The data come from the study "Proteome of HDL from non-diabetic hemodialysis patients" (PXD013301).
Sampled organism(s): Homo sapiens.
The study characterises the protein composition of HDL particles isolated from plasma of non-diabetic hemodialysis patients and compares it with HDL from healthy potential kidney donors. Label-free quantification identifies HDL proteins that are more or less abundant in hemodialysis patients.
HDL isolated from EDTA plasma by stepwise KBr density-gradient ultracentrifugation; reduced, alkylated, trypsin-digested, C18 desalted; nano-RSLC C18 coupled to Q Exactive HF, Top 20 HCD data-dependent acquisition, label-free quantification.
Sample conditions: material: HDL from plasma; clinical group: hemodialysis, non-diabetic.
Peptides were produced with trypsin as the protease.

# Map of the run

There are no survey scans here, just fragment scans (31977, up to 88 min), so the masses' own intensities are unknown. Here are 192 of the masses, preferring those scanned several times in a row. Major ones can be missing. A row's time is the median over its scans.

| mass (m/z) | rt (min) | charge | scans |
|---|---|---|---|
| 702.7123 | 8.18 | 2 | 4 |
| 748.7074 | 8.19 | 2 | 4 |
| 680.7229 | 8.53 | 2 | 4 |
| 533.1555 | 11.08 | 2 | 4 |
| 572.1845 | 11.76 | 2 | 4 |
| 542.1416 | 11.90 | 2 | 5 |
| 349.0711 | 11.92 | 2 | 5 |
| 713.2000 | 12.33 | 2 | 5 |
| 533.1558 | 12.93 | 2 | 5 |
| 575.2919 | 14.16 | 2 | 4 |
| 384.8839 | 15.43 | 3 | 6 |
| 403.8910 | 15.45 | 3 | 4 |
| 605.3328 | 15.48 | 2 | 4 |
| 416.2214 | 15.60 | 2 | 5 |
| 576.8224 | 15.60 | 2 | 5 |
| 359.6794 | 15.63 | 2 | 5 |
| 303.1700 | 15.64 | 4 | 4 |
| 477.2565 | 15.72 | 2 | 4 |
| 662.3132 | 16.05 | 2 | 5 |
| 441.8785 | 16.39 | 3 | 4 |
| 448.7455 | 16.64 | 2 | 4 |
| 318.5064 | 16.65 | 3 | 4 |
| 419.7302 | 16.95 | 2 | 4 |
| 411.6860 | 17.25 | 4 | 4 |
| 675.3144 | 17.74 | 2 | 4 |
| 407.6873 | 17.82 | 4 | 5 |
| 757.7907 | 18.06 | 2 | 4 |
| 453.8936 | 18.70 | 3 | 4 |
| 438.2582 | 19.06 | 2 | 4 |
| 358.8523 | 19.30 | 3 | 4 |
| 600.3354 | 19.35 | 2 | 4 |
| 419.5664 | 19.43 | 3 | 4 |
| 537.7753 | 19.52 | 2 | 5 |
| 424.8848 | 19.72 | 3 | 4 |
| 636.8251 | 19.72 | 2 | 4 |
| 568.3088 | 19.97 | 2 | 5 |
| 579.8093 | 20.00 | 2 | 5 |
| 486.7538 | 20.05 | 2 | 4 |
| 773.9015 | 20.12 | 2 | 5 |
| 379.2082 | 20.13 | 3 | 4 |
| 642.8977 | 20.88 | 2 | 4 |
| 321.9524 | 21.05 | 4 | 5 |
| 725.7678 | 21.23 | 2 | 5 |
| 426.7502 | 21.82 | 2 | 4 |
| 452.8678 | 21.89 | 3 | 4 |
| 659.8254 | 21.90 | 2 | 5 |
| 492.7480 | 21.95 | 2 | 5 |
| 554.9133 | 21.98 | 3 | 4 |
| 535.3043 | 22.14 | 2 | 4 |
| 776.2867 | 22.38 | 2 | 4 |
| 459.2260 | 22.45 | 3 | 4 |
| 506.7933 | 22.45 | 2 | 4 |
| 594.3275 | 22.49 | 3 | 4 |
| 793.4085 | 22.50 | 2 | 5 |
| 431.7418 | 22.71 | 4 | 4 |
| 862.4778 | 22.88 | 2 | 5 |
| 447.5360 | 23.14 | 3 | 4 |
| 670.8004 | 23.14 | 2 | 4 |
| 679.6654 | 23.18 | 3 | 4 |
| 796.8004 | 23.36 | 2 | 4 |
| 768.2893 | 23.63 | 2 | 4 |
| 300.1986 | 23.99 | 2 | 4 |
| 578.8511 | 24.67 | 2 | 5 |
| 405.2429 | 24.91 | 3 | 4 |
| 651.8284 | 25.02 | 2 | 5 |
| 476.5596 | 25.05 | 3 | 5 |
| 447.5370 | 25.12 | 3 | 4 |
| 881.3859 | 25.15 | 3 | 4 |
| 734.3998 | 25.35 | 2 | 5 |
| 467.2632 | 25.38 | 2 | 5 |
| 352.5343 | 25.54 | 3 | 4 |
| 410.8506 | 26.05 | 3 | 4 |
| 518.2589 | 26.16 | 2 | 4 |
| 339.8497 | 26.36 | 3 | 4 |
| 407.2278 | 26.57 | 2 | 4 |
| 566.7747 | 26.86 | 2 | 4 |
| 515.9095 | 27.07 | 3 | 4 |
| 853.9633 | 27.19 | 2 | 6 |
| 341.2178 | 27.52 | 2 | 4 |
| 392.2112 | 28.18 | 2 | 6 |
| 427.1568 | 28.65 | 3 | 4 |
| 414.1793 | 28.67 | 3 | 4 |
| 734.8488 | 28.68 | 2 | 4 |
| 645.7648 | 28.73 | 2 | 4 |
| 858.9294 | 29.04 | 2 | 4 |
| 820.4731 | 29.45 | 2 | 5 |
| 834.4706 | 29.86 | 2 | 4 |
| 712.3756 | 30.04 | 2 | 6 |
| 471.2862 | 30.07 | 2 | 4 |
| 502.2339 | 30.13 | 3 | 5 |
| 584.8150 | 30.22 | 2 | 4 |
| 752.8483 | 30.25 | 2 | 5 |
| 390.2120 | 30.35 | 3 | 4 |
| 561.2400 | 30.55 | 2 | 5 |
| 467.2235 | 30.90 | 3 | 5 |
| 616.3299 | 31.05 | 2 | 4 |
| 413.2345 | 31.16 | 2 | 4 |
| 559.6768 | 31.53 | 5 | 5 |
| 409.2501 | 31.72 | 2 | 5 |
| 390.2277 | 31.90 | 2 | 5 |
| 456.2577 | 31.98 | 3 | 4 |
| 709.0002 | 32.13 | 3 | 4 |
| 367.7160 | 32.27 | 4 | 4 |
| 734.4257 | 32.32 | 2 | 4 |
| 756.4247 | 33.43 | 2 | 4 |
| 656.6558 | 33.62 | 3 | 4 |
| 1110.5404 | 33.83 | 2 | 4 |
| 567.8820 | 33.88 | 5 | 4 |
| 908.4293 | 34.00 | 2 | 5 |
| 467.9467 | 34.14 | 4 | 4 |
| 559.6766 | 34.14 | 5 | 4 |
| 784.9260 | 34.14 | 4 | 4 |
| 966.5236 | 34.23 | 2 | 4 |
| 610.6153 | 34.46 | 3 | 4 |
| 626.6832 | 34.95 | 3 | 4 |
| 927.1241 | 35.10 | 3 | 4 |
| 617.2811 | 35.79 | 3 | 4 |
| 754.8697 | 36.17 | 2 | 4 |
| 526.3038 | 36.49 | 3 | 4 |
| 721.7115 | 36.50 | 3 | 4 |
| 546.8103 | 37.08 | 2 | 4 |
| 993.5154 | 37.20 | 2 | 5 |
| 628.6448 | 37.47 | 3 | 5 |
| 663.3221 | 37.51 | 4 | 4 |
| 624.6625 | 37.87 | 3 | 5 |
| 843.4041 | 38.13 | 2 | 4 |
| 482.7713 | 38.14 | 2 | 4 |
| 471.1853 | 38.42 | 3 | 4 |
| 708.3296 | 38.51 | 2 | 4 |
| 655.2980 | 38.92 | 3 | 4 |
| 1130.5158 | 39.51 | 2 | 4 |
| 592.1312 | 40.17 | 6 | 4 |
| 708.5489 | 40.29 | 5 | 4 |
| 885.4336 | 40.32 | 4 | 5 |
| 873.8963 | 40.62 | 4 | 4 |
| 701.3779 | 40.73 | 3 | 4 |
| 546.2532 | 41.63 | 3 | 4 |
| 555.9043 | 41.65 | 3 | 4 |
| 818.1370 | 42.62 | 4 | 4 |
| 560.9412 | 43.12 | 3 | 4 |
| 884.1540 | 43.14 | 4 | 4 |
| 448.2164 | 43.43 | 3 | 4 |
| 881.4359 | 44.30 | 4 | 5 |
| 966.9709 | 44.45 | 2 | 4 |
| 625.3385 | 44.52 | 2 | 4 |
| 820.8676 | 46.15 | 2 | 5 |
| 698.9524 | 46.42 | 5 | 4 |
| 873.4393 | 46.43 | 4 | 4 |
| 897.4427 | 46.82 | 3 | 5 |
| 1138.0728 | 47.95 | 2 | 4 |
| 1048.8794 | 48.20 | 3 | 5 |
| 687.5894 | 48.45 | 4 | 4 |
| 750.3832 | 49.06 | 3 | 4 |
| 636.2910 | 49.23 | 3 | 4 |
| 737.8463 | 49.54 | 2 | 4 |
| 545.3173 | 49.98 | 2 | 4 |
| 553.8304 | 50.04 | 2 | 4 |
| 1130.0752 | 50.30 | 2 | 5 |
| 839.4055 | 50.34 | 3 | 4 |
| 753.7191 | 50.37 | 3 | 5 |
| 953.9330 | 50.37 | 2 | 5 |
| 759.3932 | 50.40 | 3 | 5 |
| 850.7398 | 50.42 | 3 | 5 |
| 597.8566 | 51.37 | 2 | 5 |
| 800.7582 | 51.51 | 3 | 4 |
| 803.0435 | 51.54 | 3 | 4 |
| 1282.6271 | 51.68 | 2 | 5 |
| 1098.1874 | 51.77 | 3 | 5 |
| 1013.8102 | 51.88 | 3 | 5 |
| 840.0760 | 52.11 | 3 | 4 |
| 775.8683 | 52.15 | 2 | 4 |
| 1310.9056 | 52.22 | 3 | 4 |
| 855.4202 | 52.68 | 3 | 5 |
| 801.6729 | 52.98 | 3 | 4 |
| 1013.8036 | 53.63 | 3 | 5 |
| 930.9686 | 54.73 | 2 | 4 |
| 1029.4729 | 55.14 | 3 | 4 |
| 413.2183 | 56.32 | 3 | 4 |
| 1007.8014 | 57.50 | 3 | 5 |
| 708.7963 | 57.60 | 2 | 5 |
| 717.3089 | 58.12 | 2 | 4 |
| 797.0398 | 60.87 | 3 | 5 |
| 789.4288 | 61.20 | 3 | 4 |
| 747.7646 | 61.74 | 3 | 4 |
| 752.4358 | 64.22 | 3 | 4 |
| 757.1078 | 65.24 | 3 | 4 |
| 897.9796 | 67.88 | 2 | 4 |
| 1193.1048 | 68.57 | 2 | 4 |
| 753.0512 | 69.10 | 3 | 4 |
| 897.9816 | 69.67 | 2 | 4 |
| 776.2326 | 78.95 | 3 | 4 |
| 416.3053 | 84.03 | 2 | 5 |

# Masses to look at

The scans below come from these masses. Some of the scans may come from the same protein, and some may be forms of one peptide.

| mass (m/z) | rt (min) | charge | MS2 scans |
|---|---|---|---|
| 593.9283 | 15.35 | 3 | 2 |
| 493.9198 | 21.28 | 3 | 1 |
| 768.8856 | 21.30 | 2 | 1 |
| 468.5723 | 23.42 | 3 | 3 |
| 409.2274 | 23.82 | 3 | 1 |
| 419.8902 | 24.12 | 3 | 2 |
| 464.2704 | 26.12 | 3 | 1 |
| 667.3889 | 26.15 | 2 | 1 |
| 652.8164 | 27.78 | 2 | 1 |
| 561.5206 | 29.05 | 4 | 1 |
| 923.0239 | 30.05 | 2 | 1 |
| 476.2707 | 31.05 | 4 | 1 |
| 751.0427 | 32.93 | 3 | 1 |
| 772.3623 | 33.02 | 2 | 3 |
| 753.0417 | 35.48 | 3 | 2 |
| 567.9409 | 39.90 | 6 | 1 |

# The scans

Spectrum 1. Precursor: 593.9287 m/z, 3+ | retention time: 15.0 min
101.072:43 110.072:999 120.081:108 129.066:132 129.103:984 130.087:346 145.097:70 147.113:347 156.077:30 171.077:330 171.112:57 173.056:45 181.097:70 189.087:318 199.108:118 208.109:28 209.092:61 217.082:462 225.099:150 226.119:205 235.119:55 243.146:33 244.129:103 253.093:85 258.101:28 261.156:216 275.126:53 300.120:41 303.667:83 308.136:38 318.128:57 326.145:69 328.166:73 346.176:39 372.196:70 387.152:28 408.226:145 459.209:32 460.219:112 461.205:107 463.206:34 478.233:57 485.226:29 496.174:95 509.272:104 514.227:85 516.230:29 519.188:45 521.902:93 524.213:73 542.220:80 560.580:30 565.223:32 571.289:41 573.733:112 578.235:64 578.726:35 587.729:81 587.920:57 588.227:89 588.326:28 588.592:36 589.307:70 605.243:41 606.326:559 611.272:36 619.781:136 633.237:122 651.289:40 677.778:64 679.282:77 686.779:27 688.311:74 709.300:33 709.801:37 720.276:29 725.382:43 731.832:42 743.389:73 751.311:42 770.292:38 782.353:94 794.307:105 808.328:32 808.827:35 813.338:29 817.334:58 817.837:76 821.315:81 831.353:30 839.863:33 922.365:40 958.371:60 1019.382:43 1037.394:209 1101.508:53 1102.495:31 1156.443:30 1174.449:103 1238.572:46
Leading candidate: TDTSHHDQDHPTFNK (99%)
Source protein: Alpha-1-antitrypsin (SERPINA1, P01009)
Ions assigned: 101.072 -> Imm-Q | 110.072 -> Imm-H | 120.081 -> Imm-F | 129.103 -> y1-H2O | 130.087 -> y1-NH3 | 147.113 -> y1 | 171.112 -> int(PT-CO) | 181.097 -> int(PT-H2O) | 189.087 -> a2 | 199.108 -> int(PT) | 217.082 -> b2 | 225.099 -> int(SH) | 235.119 -> int(HP) | 243.146 -> y2-H2O | 244.129 -> y2-NH3 | 253.093 -> int(HD) | 261.156 -> y2 | 275.126 -> int(HH) | 300.120 -> b3-H2O | 303.667 -> y5++ | 308.136 -> int(TSH-H2O) | 318.128 -> b3 | 326.145 -> int(TSH) | 328.166 -> int(PTF-H2O) | 346.176 -> int(PTF) | 372.196 -> y6++ | 387.152 -> b4-H2O | 408.226 -> y3 | 460.219 -> int(PTFN) | 463.206 -> int(TSHH) | 485.226 -> y8-NH3++ | 509.272 -> y4 | 514.227 -> a5 | 521.902 -> y13+++ | 524.213 -> b5-H2O | 542.220 -> b5 | 578.726 -> b10-H2O++ | 587.729 -> b10++ | 587.920 -> p-H2O+++ | 588.227 -> b10++ isotope | 606.326 -> y5 | 611.272 -> y10-NH3++ | 619.781 -> y10++ | 651.289 -> a6 | 677.778 -> b12-H2O++ | 679.282 -> b6 | 686.779 -> b12++ | 688.311 -> y11++ | 725.382 -> y6-H2O | 731.832 -> y12++ | 743.389 -> y6 | 751.311 -> b13-H2O++ | 782.353 -> y13++ | 794.307 -> b7 | 808.328 -> b14-H2O++ | 808.827 -> b14-NH3++ | 817.334 -> b14++ | 817.837 -> b14++ isotope | 831.353 -> y14-NH3++ | 839.863 -> y14++ | 922.365 -> b8 | 1019.382 -> b9-H2O | 1037.394 -> b9 | 1101.508 -> y9 | 1156.443 -> b10-H2O | 1174.449 -> b10

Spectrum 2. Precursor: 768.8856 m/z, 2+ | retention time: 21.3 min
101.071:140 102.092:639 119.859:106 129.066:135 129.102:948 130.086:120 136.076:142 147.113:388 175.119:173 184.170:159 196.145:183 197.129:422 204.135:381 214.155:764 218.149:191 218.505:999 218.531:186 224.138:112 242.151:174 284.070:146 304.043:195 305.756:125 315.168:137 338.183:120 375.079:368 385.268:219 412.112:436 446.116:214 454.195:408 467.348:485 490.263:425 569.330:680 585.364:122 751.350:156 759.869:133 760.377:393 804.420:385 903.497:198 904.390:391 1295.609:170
Leading candidate: QINDYVEK[Carbamidomethyl]GTQGK (45%); alternatively QINDYVE[Carbamidomethyl]KGTQGK (25%); alternatively something unlisted (30%)
The fragments leave the site open.
Source protein: Alpha-1-antitrypsin (SERPINA1, P01009), if the peptide is right
Ions assigned for the leading candidate: 101.071 -> a1 | 129.102 -> y1-H2O | 130.086 -> y1-NH3 | 136.076 -> Imm-Y | 147.113 -> y1 | 204.135 -> y2 | 214.155 -> a2 | 224.138 -> b2-H2O | 242.151 -> b2 | 315.168 -> y3-NH3 | 338.183 -> b3-H2O | 454.195 -> b4-NH3 | 490.263 -> y5 | 760.377 -> p-NH3++ | 804.420 -> y7 | 903.497 -> y8

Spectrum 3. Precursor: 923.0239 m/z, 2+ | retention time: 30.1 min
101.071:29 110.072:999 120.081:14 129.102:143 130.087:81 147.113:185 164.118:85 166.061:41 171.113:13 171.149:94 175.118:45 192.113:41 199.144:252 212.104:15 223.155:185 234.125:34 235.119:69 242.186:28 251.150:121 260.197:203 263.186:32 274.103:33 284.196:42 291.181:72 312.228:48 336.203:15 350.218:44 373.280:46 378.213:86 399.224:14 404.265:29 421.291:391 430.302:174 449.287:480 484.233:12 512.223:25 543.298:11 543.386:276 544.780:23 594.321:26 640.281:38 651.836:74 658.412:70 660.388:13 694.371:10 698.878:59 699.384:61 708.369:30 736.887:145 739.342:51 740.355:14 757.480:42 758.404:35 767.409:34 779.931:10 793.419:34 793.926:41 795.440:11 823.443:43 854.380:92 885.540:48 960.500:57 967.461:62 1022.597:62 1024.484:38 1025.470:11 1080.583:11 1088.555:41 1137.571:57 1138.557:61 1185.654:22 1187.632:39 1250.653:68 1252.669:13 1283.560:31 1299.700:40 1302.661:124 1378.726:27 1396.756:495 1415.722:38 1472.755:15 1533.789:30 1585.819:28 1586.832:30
Leading candidate: VVLHPNYHQVDIGLIK (99%)
Source protein: Haptoglobin-related protein (HPR, P00739)
Ions assigned: 101.071 -> Imm-Q | 110.072 -> Imm-H | 129.102 -> y1-H2O | 130.087 -> y1-NH3 | 147.113 -> y1 | 171.113 -> int(IG) | 171.149 -> a2 | 199.144 -> b2 | 212.104 -> int(PN) | 223.155 -> int(LH-CO) | 235.119 -> int(HP) | 242.186 -> y2-H2O | 251.150 -> int(LH) | 260.197 -> y2 | 284.196 -> int(IGL) | 312.228 -> b3 | 350.218 -> int(VLH) | 373.280 -> y3 | 399.224 -> int(DIGL) | 421.291 -> a4 | 430.302 -> y4 | 449.287 -> b4 | 512.223 -> int(HPNY) | 543.386 -> y5 | 544.780 -> b9++ | 594.321 -> b10++ | 640.281 -> int(PNYHQ) | 651.836 -> b11++ | 658.412 -> y6 | 660.388 -> b6 | 698.878 -> y12++ | 699.384 -> y12++ isotope | 708.369 -> b12++ | 736.887 -> b13++ | 757.480 -> y7 | 758.404 -> y13-H2O++ | 767.409 -> y13++ | 793.419 -> b14++ | 793.926 -> b14++ isotope | 823.443 -> b7 | 885.540 -> y8 | 960.500 -> b8 | 1022.597 -> y9 | 1088.555 -> b9 | 1185.654 -> y10 | 1187.632 -> b10 | 1299.700 -> y11 | 1302.661 -> b11 | 1378.726 -> y12-H2O | 1396.756 -> y12 | 1415.722 -> b12 | 1472.755 -> b13 | 1533.789 -> y13 | 1585.819 -> b14 | 1586.832 -> b14 isotope

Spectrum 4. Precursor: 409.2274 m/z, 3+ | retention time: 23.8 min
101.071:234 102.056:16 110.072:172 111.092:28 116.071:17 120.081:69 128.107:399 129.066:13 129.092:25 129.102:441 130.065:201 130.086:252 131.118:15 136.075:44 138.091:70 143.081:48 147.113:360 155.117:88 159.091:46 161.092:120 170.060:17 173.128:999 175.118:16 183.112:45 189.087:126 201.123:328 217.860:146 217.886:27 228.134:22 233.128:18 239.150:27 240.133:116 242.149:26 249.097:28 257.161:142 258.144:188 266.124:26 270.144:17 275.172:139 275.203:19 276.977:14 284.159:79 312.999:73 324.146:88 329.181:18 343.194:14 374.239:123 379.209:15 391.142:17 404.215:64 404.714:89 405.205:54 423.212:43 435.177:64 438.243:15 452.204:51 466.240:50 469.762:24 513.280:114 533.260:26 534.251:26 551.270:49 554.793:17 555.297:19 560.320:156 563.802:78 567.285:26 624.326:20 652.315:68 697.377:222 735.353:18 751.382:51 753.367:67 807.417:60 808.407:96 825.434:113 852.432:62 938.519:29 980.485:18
Leading candidate: VTSIQHWVQK (99%)
Source protein: Haptoglobin-related protein (HPR, P00739)
Ions assigned: 101.071 -> Imm-Q | 110.072 -> Imm-H | 129.102 -> y1-H2O | 130.086 -> y1-NH3 | 138.091 -> y2++ | 147.113 -> y1 | 159.091 -> Imm-W | 161.092 -> int(TS-CO) | 173.128 -> a2 | 183.112 -> b2-H2O | 189.087 -> int(TS) | 201.123 -> b2 | 228.134 -> int(VQ) | 242.149 -> int(IQ) | 257.161 -> y2-H2O | 258.144 -> y2-NH3 | 266.124 -> int(QH) | 270.144 -> b3-H2O | 275.172 -> y2 | 324.146 -> int(HW) | 329.181 -> int(SIQ) | 374.239 -> y3 | 379.209 -> int(IQH) | 423.212 -> int(HWV) | 452.204 -> int(QHW) | 466.240 -> int(SIQH) | 469.762 -> y7++ | 513.280 -> y8++ | 551.270 -> int(QHWV) | 554.793 -> y9-H2O++ | 555.297 -> y9-H2O++ isotope | 560.320 -> y4 | 563.802 -> y9++ | 697.377 -> y5 | 808.407 -> y6-NH3 | 825.434 -> y6 | 852.432 -> b7 | 938.519 -> y7

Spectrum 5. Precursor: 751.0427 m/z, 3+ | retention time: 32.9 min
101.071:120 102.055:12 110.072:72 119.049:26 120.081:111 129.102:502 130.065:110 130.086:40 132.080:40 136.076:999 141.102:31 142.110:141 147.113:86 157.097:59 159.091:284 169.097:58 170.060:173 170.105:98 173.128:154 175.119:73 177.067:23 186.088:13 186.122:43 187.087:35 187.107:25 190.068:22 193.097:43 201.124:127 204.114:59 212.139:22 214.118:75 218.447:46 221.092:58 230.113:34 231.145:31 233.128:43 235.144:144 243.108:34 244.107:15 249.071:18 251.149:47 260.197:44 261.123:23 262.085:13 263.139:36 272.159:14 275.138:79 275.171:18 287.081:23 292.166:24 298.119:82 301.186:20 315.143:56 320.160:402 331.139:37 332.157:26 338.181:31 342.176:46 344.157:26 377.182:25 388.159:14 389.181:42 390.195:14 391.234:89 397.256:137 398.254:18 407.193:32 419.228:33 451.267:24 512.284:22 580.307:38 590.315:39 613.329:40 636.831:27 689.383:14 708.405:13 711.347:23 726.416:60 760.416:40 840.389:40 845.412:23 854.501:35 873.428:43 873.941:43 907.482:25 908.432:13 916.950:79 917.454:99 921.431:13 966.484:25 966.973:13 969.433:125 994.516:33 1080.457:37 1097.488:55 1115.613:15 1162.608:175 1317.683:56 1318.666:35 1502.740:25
Leading candidate: VGYVSGWGQSDNFKLTDHLK (99%)
Source protein: Haptoglobin-related protein (HPR, P00739)
Ions assigned: 101.071 -> Imm-Q | 110.072 -> Imm-H | 120.081 -> Imm-F | 129.102 -> a2 | 130.086 -> y1-NH3 | 136.076 -> Imm-Y | 147.113 -> y1 | 157.097 -> b2 | 159.091 -> Imm-W | 169.097 -> int(VS-H2O) | 186.088 -> int(GQ) | 187.107 -> int(VS) | 193.097 -> int(GY-CO) | 221.092 -> int(GY) | 235.144 -> int(YV-CO) | 244.107 -> int(GW) | 251.149 -> int(HL) | 260.197 -> y2 | 263.139 -> int(YV) | 292.166 -> a3 | 320.160 -> b3 | 331.139 -> int(SGW) | 388.159 -> int(SGWG) | 391.234 -> a4 | 397.256 -> y3 | 407.193 -> int(GYVS) | 419.228 -> b4 | 512.284 -> y4 | 613.329 -> y5 | 708.405 -> y6-H2O | 726.416 -> y6 | 854.501 -> y7 | 873.428 -> y15++ | 908.432 -> y16-NH3++ | 916.950 -> y16++ | 917.454 -> y16++ isotope | 966.484 -> y17++ | 1115.613 -> y9 | 1317.683 -> y11

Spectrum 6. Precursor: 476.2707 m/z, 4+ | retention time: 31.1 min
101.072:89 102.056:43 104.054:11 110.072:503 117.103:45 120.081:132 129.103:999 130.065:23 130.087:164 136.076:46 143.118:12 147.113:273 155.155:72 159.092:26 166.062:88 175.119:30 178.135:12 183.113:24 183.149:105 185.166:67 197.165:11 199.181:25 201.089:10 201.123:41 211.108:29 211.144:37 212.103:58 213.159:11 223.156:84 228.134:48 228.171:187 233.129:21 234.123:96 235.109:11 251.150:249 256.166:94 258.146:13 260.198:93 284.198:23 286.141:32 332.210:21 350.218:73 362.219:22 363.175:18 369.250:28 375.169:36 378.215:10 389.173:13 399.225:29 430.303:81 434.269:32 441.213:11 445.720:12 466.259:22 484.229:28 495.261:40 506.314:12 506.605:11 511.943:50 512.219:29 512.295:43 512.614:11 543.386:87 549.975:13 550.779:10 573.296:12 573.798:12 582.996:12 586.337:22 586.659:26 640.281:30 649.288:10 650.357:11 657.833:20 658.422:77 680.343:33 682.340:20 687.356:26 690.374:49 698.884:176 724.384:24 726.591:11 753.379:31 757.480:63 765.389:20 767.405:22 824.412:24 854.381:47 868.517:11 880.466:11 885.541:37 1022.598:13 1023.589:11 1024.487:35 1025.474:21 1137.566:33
Against scan 3, the neutral mass is about 57.02 Da heavier. The peaks in common include scan 3's y4, y5, y6, y7, y8, y9, y12++ and y13++. Shifted by that mass, divided by the ion's charge: scan 3's b2 to 256.166, b3 to 369.250, b4 to 506.314, b7 to 880.466, b9++ to 573.296.
Leading candidate: [Carbamidomethyl]-VVLHPNYHQVDIGLIK (70%); alternatively something unlisted (30%)
Source protein: Haptoglobin-related protein (HPR, P00739), if the peptide is right
Ions assigned: 101.072 -> Imm-Q | 110.072 -> Imm-H | 129.103 -> a1 | 130.087 -> y1-NH3 | 136.076 -> Imm-Y | 147.113 -> y1 | 185.166 -> int(VL-CO) | 212.103 -> int(PN) | 213.159 -> int(VL) | 223.156 -> int(LH-CO) | 228.134 -> int(QV) | 228.171 -> a2 | 251.150 -> int(LH) | 256.166 -> b2 | 260.198 -> y2 | 284.198 -> int(IGL) | 286.141 -> int(DIG) | 350.218 -> int(VLH) | 369.250 -> b3 | 375.169 -> int(PNY) | 399.225 -> int(DIGL) | 430.303 -> y4 | 434.269 -> y8-H2O++ | 466.259 -> y12+++ | 506.314 -> b4 | 511.943 -> y13+++ | 543.386 -> y5 | 573.296 -> b9++ | 573.798 -> b9++ isotope | 640.281 -> int(PNYHQ) | 650.357 -> y11++ | 658.422 -> y6 | 680.343 -> b11++ | 690.374 -> y12-NH3++ | 698.884 -> y12++ | 757.480 -> y7 | 765.389 -> b13++ | 767.405 -> y13++ | 868.517 -> y8-NH3 | 880.466 -> b7 | 885.541 -> y8 | 1022.598 -> y9

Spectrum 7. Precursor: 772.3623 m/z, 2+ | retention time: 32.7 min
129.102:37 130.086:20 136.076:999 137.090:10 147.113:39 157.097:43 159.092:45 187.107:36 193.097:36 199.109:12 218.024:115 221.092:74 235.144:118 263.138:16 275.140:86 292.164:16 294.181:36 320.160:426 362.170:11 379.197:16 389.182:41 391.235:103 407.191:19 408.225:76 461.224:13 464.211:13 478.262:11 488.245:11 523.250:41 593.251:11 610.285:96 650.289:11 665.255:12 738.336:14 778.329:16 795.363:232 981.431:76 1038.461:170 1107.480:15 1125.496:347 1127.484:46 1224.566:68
Against scan 5, the neutral mass is about 707.40 Da lighter. Shared peaks include scan 5's b2, b3 and y1. Moved by the same mass: scan 5's y9 to 408.225 (y3 here), y11 to 610.285 (y5 here).
Leading candidate: VGYVSGWGQSDNFK (99%)
Source protein: Haptoglobin-related protein (HPR, P00739)
Ions assigned: 129.102 -> a2 | 130.086 -> y1-NH3 | 136.076 -> Imm-Y | 147.113 -> y1 | 157.097 -> b2 | 159.092 -> Imm-W | 187.107 -> int(VS) | 193.097 -> int(GY-CO) | 221.092 -> int(GY) | 235.144 -> int(YV-CO) | 263.138 -> int(YV) | 292.164 -> a3 | 294.181 -> y2 | 320.160 -> b3 | 389.182 -> y7-H2O++ | 407.191 -> int(GYVS) | 408.225 -> y3 | 488.245 -> b5-H2O | 523.250 -> y4 | 593.251 -> y5-NH3 | 610.285 -> y5 | 738.336 -> y6 | 778.329 -> y7-NH3 | 795.363 -> y7 | 1038.461 -> y9 | 1107.480 -> y10-H2O | 1125.496 -> y10 | 1224.566 -> y11

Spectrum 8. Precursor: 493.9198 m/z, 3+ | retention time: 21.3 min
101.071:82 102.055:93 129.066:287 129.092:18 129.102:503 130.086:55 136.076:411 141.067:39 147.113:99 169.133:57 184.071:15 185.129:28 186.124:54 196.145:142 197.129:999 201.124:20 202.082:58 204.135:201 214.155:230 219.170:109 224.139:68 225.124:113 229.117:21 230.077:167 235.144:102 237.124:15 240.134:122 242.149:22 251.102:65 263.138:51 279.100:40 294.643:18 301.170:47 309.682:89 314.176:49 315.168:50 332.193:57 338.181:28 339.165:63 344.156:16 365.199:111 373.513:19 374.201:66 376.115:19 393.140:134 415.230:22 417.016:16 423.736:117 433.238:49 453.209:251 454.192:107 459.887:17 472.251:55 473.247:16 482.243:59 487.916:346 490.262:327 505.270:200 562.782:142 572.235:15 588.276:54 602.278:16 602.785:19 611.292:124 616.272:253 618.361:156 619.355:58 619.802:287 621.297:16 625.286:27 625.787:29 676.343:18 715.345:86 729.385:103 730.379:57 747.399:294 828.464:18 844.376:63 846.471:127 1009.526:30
Leading candidate: QINDYVEKGTQGK (99%)
Source protein: Alpha-1-antitrypsin (SERPINA1, P01009)
Ions assigned: 101.071 -> a1 | 102.055 -> Imm-E | 129.102 -> y1-H2O | 130.086 -> y1-NH3 | 136.076 -> Imm-Y | 147.113 -> y1 | 186.124 -> y2-H2O | 201.124 -> int(VE-CO) | 202.082 -> int(ND-CO) | 204.135 -> y2 | 214.155 -> a2 | 224.139 -> b2-H2O | 225.124 -> b2-NH3 | 229.117 -> int(VE) | 230.077 -> int(ND) | 235.144 -> int(YV-CO) | 237.124 -> y5-NH3++ | 242.149 -> b2 | 263.138 -> int(YV) | 301.170 -> y6-NH3++ | 309.682 -> y6++ | 315.168 -> y3-NH3 | 332.193 -> y3 | 338.181 -> b3-H2O | 339.165 -> b3-NH3 | 344.156 -> int(GTQG) | 365.199 -> y7-H2O++ | 374.201 -> y7++ | 393.140 -> int(NDY) | 415.230 -> y4-H2O | 423.736 -> y8++ | 433.238 -> y4 | 453.209 -> b4-H2O | 454.192 -> b4-NH3 | 472.251 -> y5-H2O | 487.916 -> p-H2O+++ | 490.262 -> y5 | 505.270 -> y9++ | 562.782 -> y10++ | 611.292 -> y11-NH3++ | 616.272 -> b5-H2O | 618.361 -> y6 | 619.802 -> y11++ | 676.343 -> y12++ | 715.345 -> b6-H2O | 729.385 -> y7-H2O | 730.379 -> y7-NH3 | 747.399 -> y7 | 828.464 -> y8-H2O | 844.376 -> b7-H2O | 846.471 -> y8 | 1009.526 -> y9

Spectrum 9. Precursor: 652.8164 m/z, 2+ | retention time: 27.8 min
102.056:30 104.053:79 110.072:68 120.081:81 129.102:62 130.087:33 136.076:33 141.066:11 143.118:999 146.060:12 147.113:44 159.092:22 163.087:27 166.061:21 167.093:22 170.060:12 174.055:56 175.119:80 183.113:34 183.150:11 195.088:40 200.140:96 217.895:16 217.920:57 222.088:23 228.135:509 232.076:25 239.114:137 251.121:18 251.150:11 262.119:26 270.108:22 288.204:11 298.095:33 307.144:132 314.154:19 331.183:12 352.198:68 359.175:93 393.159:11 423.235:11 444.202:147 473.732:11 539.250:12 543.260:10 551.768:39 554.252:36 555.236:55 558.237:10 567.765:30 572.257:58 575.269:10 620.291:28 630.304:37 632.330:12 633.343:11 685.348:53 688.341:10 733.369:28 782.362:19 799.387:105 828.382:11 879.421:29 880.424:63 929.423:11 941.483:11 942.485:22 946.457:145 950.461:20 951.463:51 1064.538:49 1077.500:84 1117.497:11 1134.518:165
Leading candidate: [Carbamidomethyl]-LGMFNIQHC[Carbamidomethyl]K (85%); alternatively something unlisted (15%)
Source protein: Alpha-1-antitrypsin (SERPINA1, P01009)
Ions assigned: 104.053 -> Imm-M | 110.072 -> Imm-H | 120.081 -> Imm-F | 129.102 -> y1-H2O | 130.087 -> y1-NH3 | 143.118 -> a1 | 147.113 -> y1 | 200.140 -> a2 | 228.135 -> b2 | 262.119 -> int(FN) | 298.095 -> int(HC[Carbamidomethyl]) | 307.144 -> y2 | 331.183 -> a3 | 359.175 -> b3 | 393.159 -> int(MFN) | 444.202 -> y3 | 473.732 -> y7++ | 539.250 -> y8++ | 554.252 -> y4-H2O | 555.236 -> y4-NH3 | 567.765 -> y9++ | 572.257 -> y4 | 620.291 -> b5 | 685.348 -> y5 | 733.369 -> b6 | 782.362 -> y6-NH3 | 799.387 -> y6 | 929.423 -> y7-NH3 | 946.457 -> y7 | 1077.500 -> y8 | 1117.497 -> y9-NH3 | 1134.518 -> y9

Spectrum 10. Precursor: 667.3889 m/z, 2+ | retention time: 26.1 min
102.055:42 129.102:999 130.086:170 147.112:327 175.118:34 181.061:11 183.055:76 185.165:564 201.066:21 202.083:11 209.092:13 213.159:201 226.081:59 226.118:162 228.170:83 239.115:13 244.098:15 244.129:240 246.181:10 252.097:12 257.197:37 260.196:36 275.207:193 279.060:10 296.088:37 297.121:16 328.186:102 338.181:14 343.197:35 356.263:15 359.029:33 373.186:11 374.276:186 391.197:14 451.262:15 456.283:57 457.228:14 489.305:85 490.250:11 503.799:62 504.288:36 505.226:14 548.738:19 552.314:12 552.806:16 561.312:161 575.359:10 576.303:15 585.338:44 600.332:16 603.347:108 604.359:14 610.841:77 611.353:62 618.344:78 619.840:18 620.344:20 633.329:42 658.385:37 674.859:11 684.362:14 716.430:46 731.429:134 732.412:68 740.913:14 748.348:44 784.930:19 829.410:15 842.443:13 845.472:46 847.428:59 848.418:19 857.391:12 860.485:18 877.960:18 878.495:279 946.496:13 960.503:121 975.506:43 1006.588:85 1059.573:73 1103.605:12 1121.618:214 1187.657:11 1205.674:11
Leading candidate: LVDKFLEDVKK (99%)
Source protein: Alpha-1-antitrypsin (SERPINA1, P01009)
Ions assigned: 102.055 -> Imm-E | 129.102 -> y1-H2O | 130.086 -> y1-NH3 | 147.112 -> y1 | 185.165 -> a2 | 213.159 -> b2 | 228.170 -> int(VK) | 244.129 -> int(DK) | 257.197 -> y2-H2O | 275.207 -> y2 | 328.186 -> b3 | 343.197 -> int(VDK) | 356.263 -> y3-H2O | 374.276 -> y3 | 391.197 -> int(DKF) | 456.283 -> b4 | 457.228 -> int(LEDV) | 489.305 -> y4 | 503.799 -> y8++ | 505.226 -> int(FLED) | 552.806 -> y9-NH3++ | 561.312 -> y9++ | 585.338 -> b5-H2O | 600.332 -> y5-H2O | 603.347 -> b5 | 610.841 -> y10++ | 618.344 -> y5 | 658.385 -> p-H2O++ | 716.430 -> b6 | 731.429 -> y6 | 845.472 -> b7 | 860.485 -> y7-H2O | 878.495 -> y7 | 960.503 -> b8 | 1006.588 -> y8 | 1059.573 -> b9 | 1103.605 -> y9-H2O | 1121.618 -> y9 | 1187.657 -> b10

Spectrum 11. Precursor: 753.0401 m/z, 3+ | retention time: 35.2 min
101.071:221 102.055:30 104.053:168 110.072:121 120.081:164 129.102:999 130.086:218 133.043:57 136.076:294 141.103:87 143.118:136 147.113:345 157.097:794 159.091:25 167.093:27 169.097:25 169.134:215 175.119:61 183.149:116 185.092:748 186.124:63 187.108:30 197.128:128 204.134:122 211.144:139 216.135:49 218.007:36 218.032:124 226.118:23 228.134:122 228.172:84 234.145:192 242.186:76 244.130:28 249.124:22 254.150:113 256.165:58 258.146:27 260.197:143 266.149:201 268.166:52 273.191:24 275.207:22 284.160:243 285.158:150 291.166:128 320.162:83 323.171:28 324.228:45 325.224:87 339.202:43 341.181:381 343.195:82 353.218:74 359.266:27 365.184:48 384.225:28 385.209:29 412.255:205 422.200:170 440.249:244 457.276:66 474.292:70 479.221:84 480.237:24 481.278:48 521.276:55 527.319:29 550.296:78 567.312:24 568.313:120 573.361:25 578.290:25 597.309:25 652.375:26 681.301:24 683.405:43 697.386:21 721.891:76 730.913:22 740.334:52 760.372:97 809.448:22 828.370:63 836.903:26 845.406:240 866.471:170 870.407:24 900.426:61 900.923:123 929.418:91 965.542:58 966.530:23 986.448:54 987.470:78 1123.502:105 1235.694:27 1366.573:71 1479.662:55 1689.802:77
Leading candidate: SPVGVQPILNEH[Carbamidomethyl]TFC[Carbamidomethyl]VGMSK (75%); alternatively something unlisted (25%)
Source protein: Haptoglobin-related protein (HPR, P00739), if the peptide is right
Ions assigned: 101.071 -> Imm-Q | 102.055 -> Imm-E | 104.053 -> Imm-M | 110.072 -> Imm-H | 120.081 -> Imm-F | 129.102 -> y1-H2O | 130.086 -> y1-NH3 | 133.043 -> Imm-C(cam) | 147.113 -> y1 | 157.097 -> a2 | 169.134 -> int(PV-CO) | 183.149 -> int(PI-CO) | 185.092 -> b2 | 197.128 -> int(PV) | 211.144 -> int(PI) | 216.135 -> y2-H2O | 226.118 -> int(QP) | 228.134 -> int(VQ) | 234.145 -> y2 | 249.124 -> int(TF) | 254.150 -> int(PVG) | 256.165 -> a3 | 266.149 -> b3-H2O | 284.160 -> b3 | 323.171 -> b4-H2O | 324.228 -> int(PIL) | 339.202 -> int(QPI) | 341.181 -> b4 | 353.218 -> int(PVGV) | 365.184 -> y3 | 384.225 -> int(VGVQ) | 412.255 -> a5 | 422.200 -> y4 | 440.249 -> b5 | 481.278 -> int(PVGVQ) | 521.276 -> y5 | 550.296 -> b6-H2O | 567.312 -> int(PILNE) | 568.313 -> b6 | 681.301 -> y6 | 740.334 -> y12++ | 828.370 -> y7 | 836.903 -> y14-NH3++ | 845.406 -> y14++ | 900.426 -> y15-H2O++ | 900.923 -> y15-NH3++ | 929.418 -> y8 | 987.470 -> y17++ | 1123.502 -> y9 | 1366.573 -> y11 | 1479.662 -> y12 | 1689.802 -> y14

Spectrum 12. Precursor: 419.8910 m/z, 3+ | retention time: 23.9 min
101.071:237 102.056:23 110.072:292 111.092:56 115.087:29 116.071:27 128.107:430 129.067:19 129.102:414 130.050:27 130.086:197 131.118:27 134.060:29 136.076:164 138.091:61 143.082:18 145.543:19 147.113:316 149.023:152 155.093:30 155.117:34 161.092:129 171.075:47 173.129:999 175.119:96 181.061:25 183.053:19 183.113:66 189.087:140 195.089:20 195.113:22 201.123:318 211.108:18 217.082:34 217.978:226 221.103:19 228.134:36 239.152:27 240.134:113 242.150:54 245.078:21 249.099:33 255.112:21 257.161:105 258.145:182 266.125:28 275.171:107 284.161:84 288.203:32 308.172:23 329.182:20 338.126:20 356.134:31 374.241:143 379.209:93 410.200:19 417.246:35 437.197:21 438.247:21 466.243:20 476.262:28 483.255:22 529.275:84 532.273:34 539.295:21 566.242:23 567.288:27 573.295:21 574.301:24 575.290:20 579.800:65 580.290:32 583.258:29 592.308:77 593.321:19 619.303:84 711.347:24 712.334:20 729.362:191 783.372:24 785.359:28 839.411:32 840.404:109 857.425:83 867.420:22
Relative to scan 4, the neutral mass is about 31.99 Da heavier. The peaks in common include scan 4's b2, y1, y2, y2++ and y3. Shifted by that mass, divided by the ion's charge: that scan's y4 to 592.308, y5 to 729.362, y6 to 857.425, y8++ to 529.275, y9++ to 579.800.
Leading candidate: VTSIQHW[Dioxidation]VQK (90%)
Source protein: Haptoglobin-related protein (HPR, P00739)
Ions assigned: 101.071 -> Imm-Q | 110.072 -> Imm-H | 129.102 -> y1-H2O | 130.086 -> y1-NH3 | 138.091 -> y2++ | 147.113 -> y1 | 161.092 -> int(TS-CO) | 171.075 -> int(TS-H2O) | 173.129 -> a2 | 183.113 -> b2-H2O | 189.087 -> int(TS) | 201.123 -> b2 | 228.134 -> int(VQ) | 242.150 -> int(IQ) | 257.161 -> y2-H2O | 258.145 -> y2-NH3 | 266.125 -> int(QH) | 275.171 -> y2 | 329.182 -> int(SIQ) | 356.134 -> int(HW[Dioxidation]) | 374.241 -> y3 | 379.209 -> int(IQH) | 466.243 -> int(SIQH) | 529.275 -> y8++ | 574.301 -> y4-H2O | 579.800 -> y9++ | 583.258 -> int(QHW[Dioxidation]V) | 592.308 -> y4 | 712.334 -> y5-NH3 | 729.362 -> y5 | 840.404 -> y6-NH3 | 857.425 -> y6

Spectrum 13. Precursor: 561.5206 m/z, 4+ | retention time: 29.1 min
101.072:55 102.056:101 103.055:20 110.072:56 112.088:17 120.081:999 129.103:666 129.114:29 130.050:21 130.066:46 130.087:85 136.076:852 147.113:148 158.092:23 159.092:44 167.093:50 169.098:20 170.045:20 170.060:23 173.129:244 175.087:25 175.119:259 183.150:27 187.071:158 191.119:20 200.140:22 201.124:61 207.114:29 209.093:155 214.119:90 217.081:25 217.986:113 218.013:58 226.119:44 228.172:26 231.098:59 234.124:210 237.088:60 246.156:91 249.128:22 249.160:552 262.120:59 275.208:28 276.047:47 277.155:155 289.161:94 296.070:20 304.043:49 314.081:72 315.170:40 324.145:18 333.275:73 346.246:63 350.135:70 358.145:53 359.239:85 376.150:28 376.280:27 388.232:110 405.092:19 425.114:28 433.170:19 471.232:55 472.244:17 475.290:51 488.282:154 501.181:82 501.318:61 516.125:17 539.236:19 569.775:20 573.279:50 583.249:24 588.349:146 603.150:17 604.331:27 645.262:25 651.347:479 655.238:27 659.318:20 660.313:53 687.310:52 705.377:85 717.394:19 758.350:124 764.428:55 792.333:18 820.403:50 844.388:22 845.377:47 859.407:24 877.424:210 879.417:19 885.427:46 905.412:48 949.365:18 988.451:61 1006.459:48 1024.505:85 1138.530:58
Leading candidate: LYH[Carbamidomethyl]SEAFTVNFGDTEEAKK (60%); alternatively [Carbamidomethyl]-LYHSEAFTVNFGDTEEAKK (10%); alternatively something unlisted (30%)
The fragments leave the site open.
Source protein: Alpha-1-antitrypsin (SERPINA1, P01009), if the peptide is right
Ions assigned for the leading candidate: 102.056 -> Imm-E | 110.072 -> Imm-H | 120.081 -> Imm-F | 129.103 -> y1-H2O | 130.087 -> y1-NH3 | 136.076 -> Imm-Y | 147.113 -> y1 | 173.129 -> int(TV-CO) | 200.140 -> int(AK) | 201.124 -> int(TV) | 214.119 -> int(VN) | 217.081 -> int(SE) | 231.098 -> int(TE) | 234.124 -> int(NF-CO) | 249.160 -> a2 | 262.120 -> int(NF) | 275.208 -> y2 | 277.155 -> b2 | 346.246 -> y3 | 471.232 -> b3 | 475.290 -> y4 | 569.775 -> y10++ | 604.331 -> y5 | 659.318 -> a5 | 687.310 -> b5 | 705.377 -> y6 | 758.350 -> b6 | 820.403 -> y7 | 859.407 -> y8-H2O | 877.424 -> y8 | 905.412 -> b7 | 988.451 -> b8-H2O | 1006.459 -> b8 | 1024.505 -> y9 | 1138.530 -> y10

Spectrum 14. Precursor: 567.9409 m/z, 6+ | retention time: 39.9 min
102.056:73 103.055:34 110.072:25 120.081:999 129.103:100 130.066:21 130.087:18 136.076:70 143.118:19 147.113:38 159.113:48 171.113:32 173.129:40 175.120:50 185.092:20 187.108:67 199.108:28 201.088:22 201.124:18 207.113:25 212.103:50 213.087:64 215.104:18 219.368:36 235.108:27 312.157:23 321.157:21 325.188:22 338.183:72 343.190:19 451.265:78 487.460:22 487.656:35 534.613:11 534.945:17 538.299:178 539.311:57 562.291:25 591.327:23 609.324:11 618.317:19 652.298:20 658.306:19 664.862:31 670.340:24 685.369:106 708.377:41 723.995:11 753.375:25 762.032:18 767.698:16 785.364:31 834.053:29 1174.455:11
Leading candidate: TDTSHHDQDHPTFNKITPNLAEFAFSLYR (90%)
Source protein: Alpha-1-antitrypsin (SERPINA1, P01009)
Ions assigned: 102.056 -> Imm-E | 110.072 -> Imm-H | 120.081 -> Imm-F | 136.076 -> Imm-Y | 171.113 -> int(PT-CO) | 173.129 -> int(SL-CO) | 175.120 -> y1 | 199.108 -> int(PT) | 201.088 -> int(AE) | 201.124 -> int(SL) | 207.113 -> int(FS-CO) | 212.103 -> int(PN) | 235.108 -> int(FS) | 321.157 -> y2-NH3 | 325.188 -> int(PNL) | 338.183 -> y2 | 343.190 -> y5++ | 451.265 -> y3 | 538.299 -> y4 | 685.369 -> y5 | 834.053 -> b22+++ | 1174.455 -> b10

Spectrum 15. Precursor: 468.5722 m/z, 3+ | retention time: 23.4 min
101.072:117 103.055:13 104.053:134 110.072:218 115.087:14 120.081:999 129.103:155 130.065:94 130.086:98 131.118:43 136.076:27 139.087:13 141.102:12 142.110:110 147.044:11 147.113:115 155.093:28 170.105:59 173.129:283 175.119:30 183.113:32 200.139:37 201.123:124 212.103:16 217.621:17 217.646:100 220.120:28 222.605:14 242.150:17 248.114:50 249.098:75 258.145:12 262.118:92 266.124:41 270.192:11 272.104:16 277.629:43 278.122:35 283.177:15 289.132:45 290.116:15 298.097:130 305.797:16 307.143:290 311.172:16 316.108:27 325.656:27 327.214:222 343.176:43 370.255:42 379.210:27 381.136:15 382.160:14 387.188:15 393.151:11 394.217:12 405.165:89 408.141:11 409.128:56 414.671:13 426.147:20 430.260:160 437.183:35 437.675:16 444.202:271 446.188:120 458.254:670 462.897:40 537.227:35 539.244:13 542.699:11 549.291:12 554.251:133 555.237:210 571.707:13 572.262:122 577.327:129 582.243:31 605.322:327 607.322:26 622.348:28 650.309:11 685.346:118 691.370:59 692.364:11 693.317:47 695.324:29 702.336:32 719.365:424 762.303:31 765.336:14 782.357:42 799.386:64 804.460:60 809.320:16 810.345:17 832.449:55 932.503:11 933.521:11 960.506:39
Compared with scan 9, this peptide measures about 99.08 Da heavier. The peaks in common include that scan's y1, y2, y3, y4, y5 and y6. Shifted by that mass: scan 9's b2 to 327.214 (b3 here), b3 to 458.254 (b4 here), b5 to 719.365 (b6 here), b6 to 832.449 (b7 here).
Leading candidate: RLGMFNIQHC[Carbamidomethyl]K (99%)
Source protein: Alpha-1-antitrypsin (SERPINA1, P01009)
Ions assigned: 101.072 -> Imm-Q | 104.053 -> Imm-M | 110.072 -> Imm-H | 120.081 -> Imm-F | 129.103 -> y1-H2O | 130.086 -> y1-NH3 | 147.113 -> y1 | 222.605 -> y3++ | 242.150 -> int(IQ) | 262.118 -> int(FN) | 266.124 -> int(QH) | 270.192 -> b2 | 278.122 -> y4-NH3++ | 289.132 -> y2-H2O | 290.116 -> y2-NH3 | 298.097 -> int(HC[Carbamidomethyl]) | 307.143 -> y2 | 327.214 -> b3 | 343.176 -> y5++ | 379.210 -> int(IQH) | 430.260 -> a4 | 444.202 -> y3 | 458.254 -> b4 | 462.897 -> p-NH3+++ | 549.291 -> b9++ | 554.251 -> y4-H2O | 555.237 -> y4-NH3 | 572.262 -> y4 | 577.327 -> a5 | 605.322 -> b5 | 685.346 -> y5 | 691.370 -> a6 | 702.336 -> b6-NH3 | 719.365 -> b6 | 782.357 -> y6-NH3 | 799.386 -> y6 | 832.449 -> b7 | 960.506 -> b8

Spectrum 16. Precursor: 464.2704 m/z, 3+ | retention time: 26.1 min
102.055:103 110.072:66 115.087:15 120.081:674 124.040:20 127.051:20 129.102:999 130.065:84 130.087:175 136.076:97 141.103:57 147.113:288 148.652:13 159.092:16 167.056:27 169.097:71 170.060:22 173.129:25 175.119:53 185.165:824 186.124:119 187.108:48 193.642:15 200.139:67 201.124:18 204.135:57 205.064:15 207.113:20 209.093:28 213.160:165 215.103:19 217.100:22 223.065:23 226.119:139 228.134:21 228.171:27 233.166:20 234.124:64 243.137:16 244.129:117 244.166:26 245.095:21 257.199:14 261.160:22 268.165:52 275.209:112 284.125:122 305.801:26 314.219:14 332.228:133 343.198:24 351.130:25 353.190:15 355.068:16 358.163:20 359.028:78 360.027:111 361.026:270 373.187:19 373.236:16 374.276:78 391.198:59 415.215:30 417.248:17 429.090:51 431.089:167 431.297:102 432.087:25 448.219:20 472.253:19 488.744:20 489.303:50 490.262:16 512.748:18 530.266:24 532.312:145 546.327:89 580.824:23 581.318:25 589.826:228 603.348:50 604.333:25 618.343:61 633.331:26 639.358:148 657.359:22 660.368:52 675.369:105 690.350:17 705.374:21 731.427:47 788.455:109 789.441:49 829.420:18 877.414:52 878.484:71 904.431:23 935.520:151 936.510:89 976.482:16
Leading candidate: LVDKFLEDVK[Carbamidomethyl]K (45%); alternatively LVDKFLE[Carbamidomethyl]DVKK (20%); alternatively LVDKFLED[Carbamidomethyl]VKK (10%); alternatively something unlisted (25%)
The fragments leave the site open.
Source protein: Alpha-1-antitrypsin (SERPINA1, P01009), if the peptide is right
Ions assigned for the leading candidate: 102.055 -> Imm-E | 120.081 -> Imm-F | 129.102 -> y1-H2O | 130.087 -> y1-NH3 | 147.113 -> y1 | 185.165 -> a2 | 187.108 -> int(VD-CO) | 213.160 -> b2 | 215.103 -> int(VD) | 233.166 -> int(FL-CO) | 244.129 -> int(DK) | 261.160 -> int(FL) | 314.219 -> y2-H2O | 332.228 -> y2 | 343.198 -> int(VDK) | 358.163 -> int(LED) | 391.198 -> int(DKF) | 431.297 -> y3 | 532.312 -> y8++ | 546.327 -> y4 | 580.824 -> y9-H2O++ | 581.318 -> y9-NH3++ | 589.826 -> y9++ | 603.348 -> b5 | 639.358 -> y10++ | 657.359 -> y5-H2O | 675.369 -> y5 | 788.455 -> y6 | 935.520 -> y7

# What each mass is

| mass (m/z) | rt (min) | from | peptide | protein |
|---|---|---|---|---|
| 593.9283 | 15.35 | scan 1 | TDTSHHDQDHPTFNK | SERPINA1 |
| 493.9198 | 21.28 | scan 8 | QINDYVEKGTQGK | SERPINA1 |
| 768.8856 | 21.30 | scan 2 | QINDYVEK[Carbamidomethyl]GTQGK (only a guess) | SERPINA1, if the peptide is right |
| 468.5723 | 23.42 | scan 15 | RLGMFNIQHC[Carbamidomethyl]K | SERPINA1 |
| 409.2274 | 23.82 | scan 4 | VTSIQHWVQK | HPR |
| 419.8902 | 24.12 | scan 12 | VTSIQHW[Dioxidation]VQK | HPR |
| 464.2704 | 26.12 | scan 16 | LVDKFLEDVK[Carbamidomethyl]K (only a guess) | SERPINA1, if the peptide is right |
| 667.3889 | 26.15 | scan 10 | LVDKFLEDVKK | SERPINA1 |
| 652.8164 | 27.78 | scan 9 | [Carbamidomethyl]-LGMFNIQHC[Carbamidomethyl]K | SERPINA1 |
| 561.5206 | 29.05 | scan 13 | LYH[Carbamidomethyl]SEAFTVNFGDTEEAKK (uncertain) | SERPINA1, if the peptide is right |
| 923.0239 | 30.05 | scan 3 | VVLHPNYHQVDIGLIK | HPR |
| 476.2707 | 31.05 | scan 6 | [Carbamidomethyl]-VVLHPNYHQVDIGLIK (uncertain) | HPR, if the peptide is right |
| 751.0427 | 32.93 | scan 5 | VGYVSGWGQSDNFKLTDHLK | HPR |
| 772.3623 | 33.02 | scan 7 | VGYVSGWGQSDNFK | HPR |
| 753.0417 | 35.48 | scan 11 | SPVGVQPILNEH[Carbamidomethyl]TFC[Carbamidomethyl]VGMSK (uncertain) | HPR, if the peptide is right |
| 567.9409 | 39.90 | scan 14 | TDTSHHDQDHPTFNKITPNLAEFAFSLYR | SERPINA1 |

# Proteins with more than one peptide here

- Scans 1, 8, 9, 10, 14 and 15: 6 peptides of Alpha-1-antitrypsin (SERPINA1, P01009). These scans cover residues 35-63, 150-160, 180-192 and 247-257 of its 418 residues. Scans 2, 13 and 16 may belong here too.
- Scans 3, 4, 5, 7 and 12: 4 peptides of Haptoglobin-related protein (HPR, P00739). These scans cover residues 178-193, 220-239 and 334-343 of its 348 residues. Scans 6 and 11 may belong here too.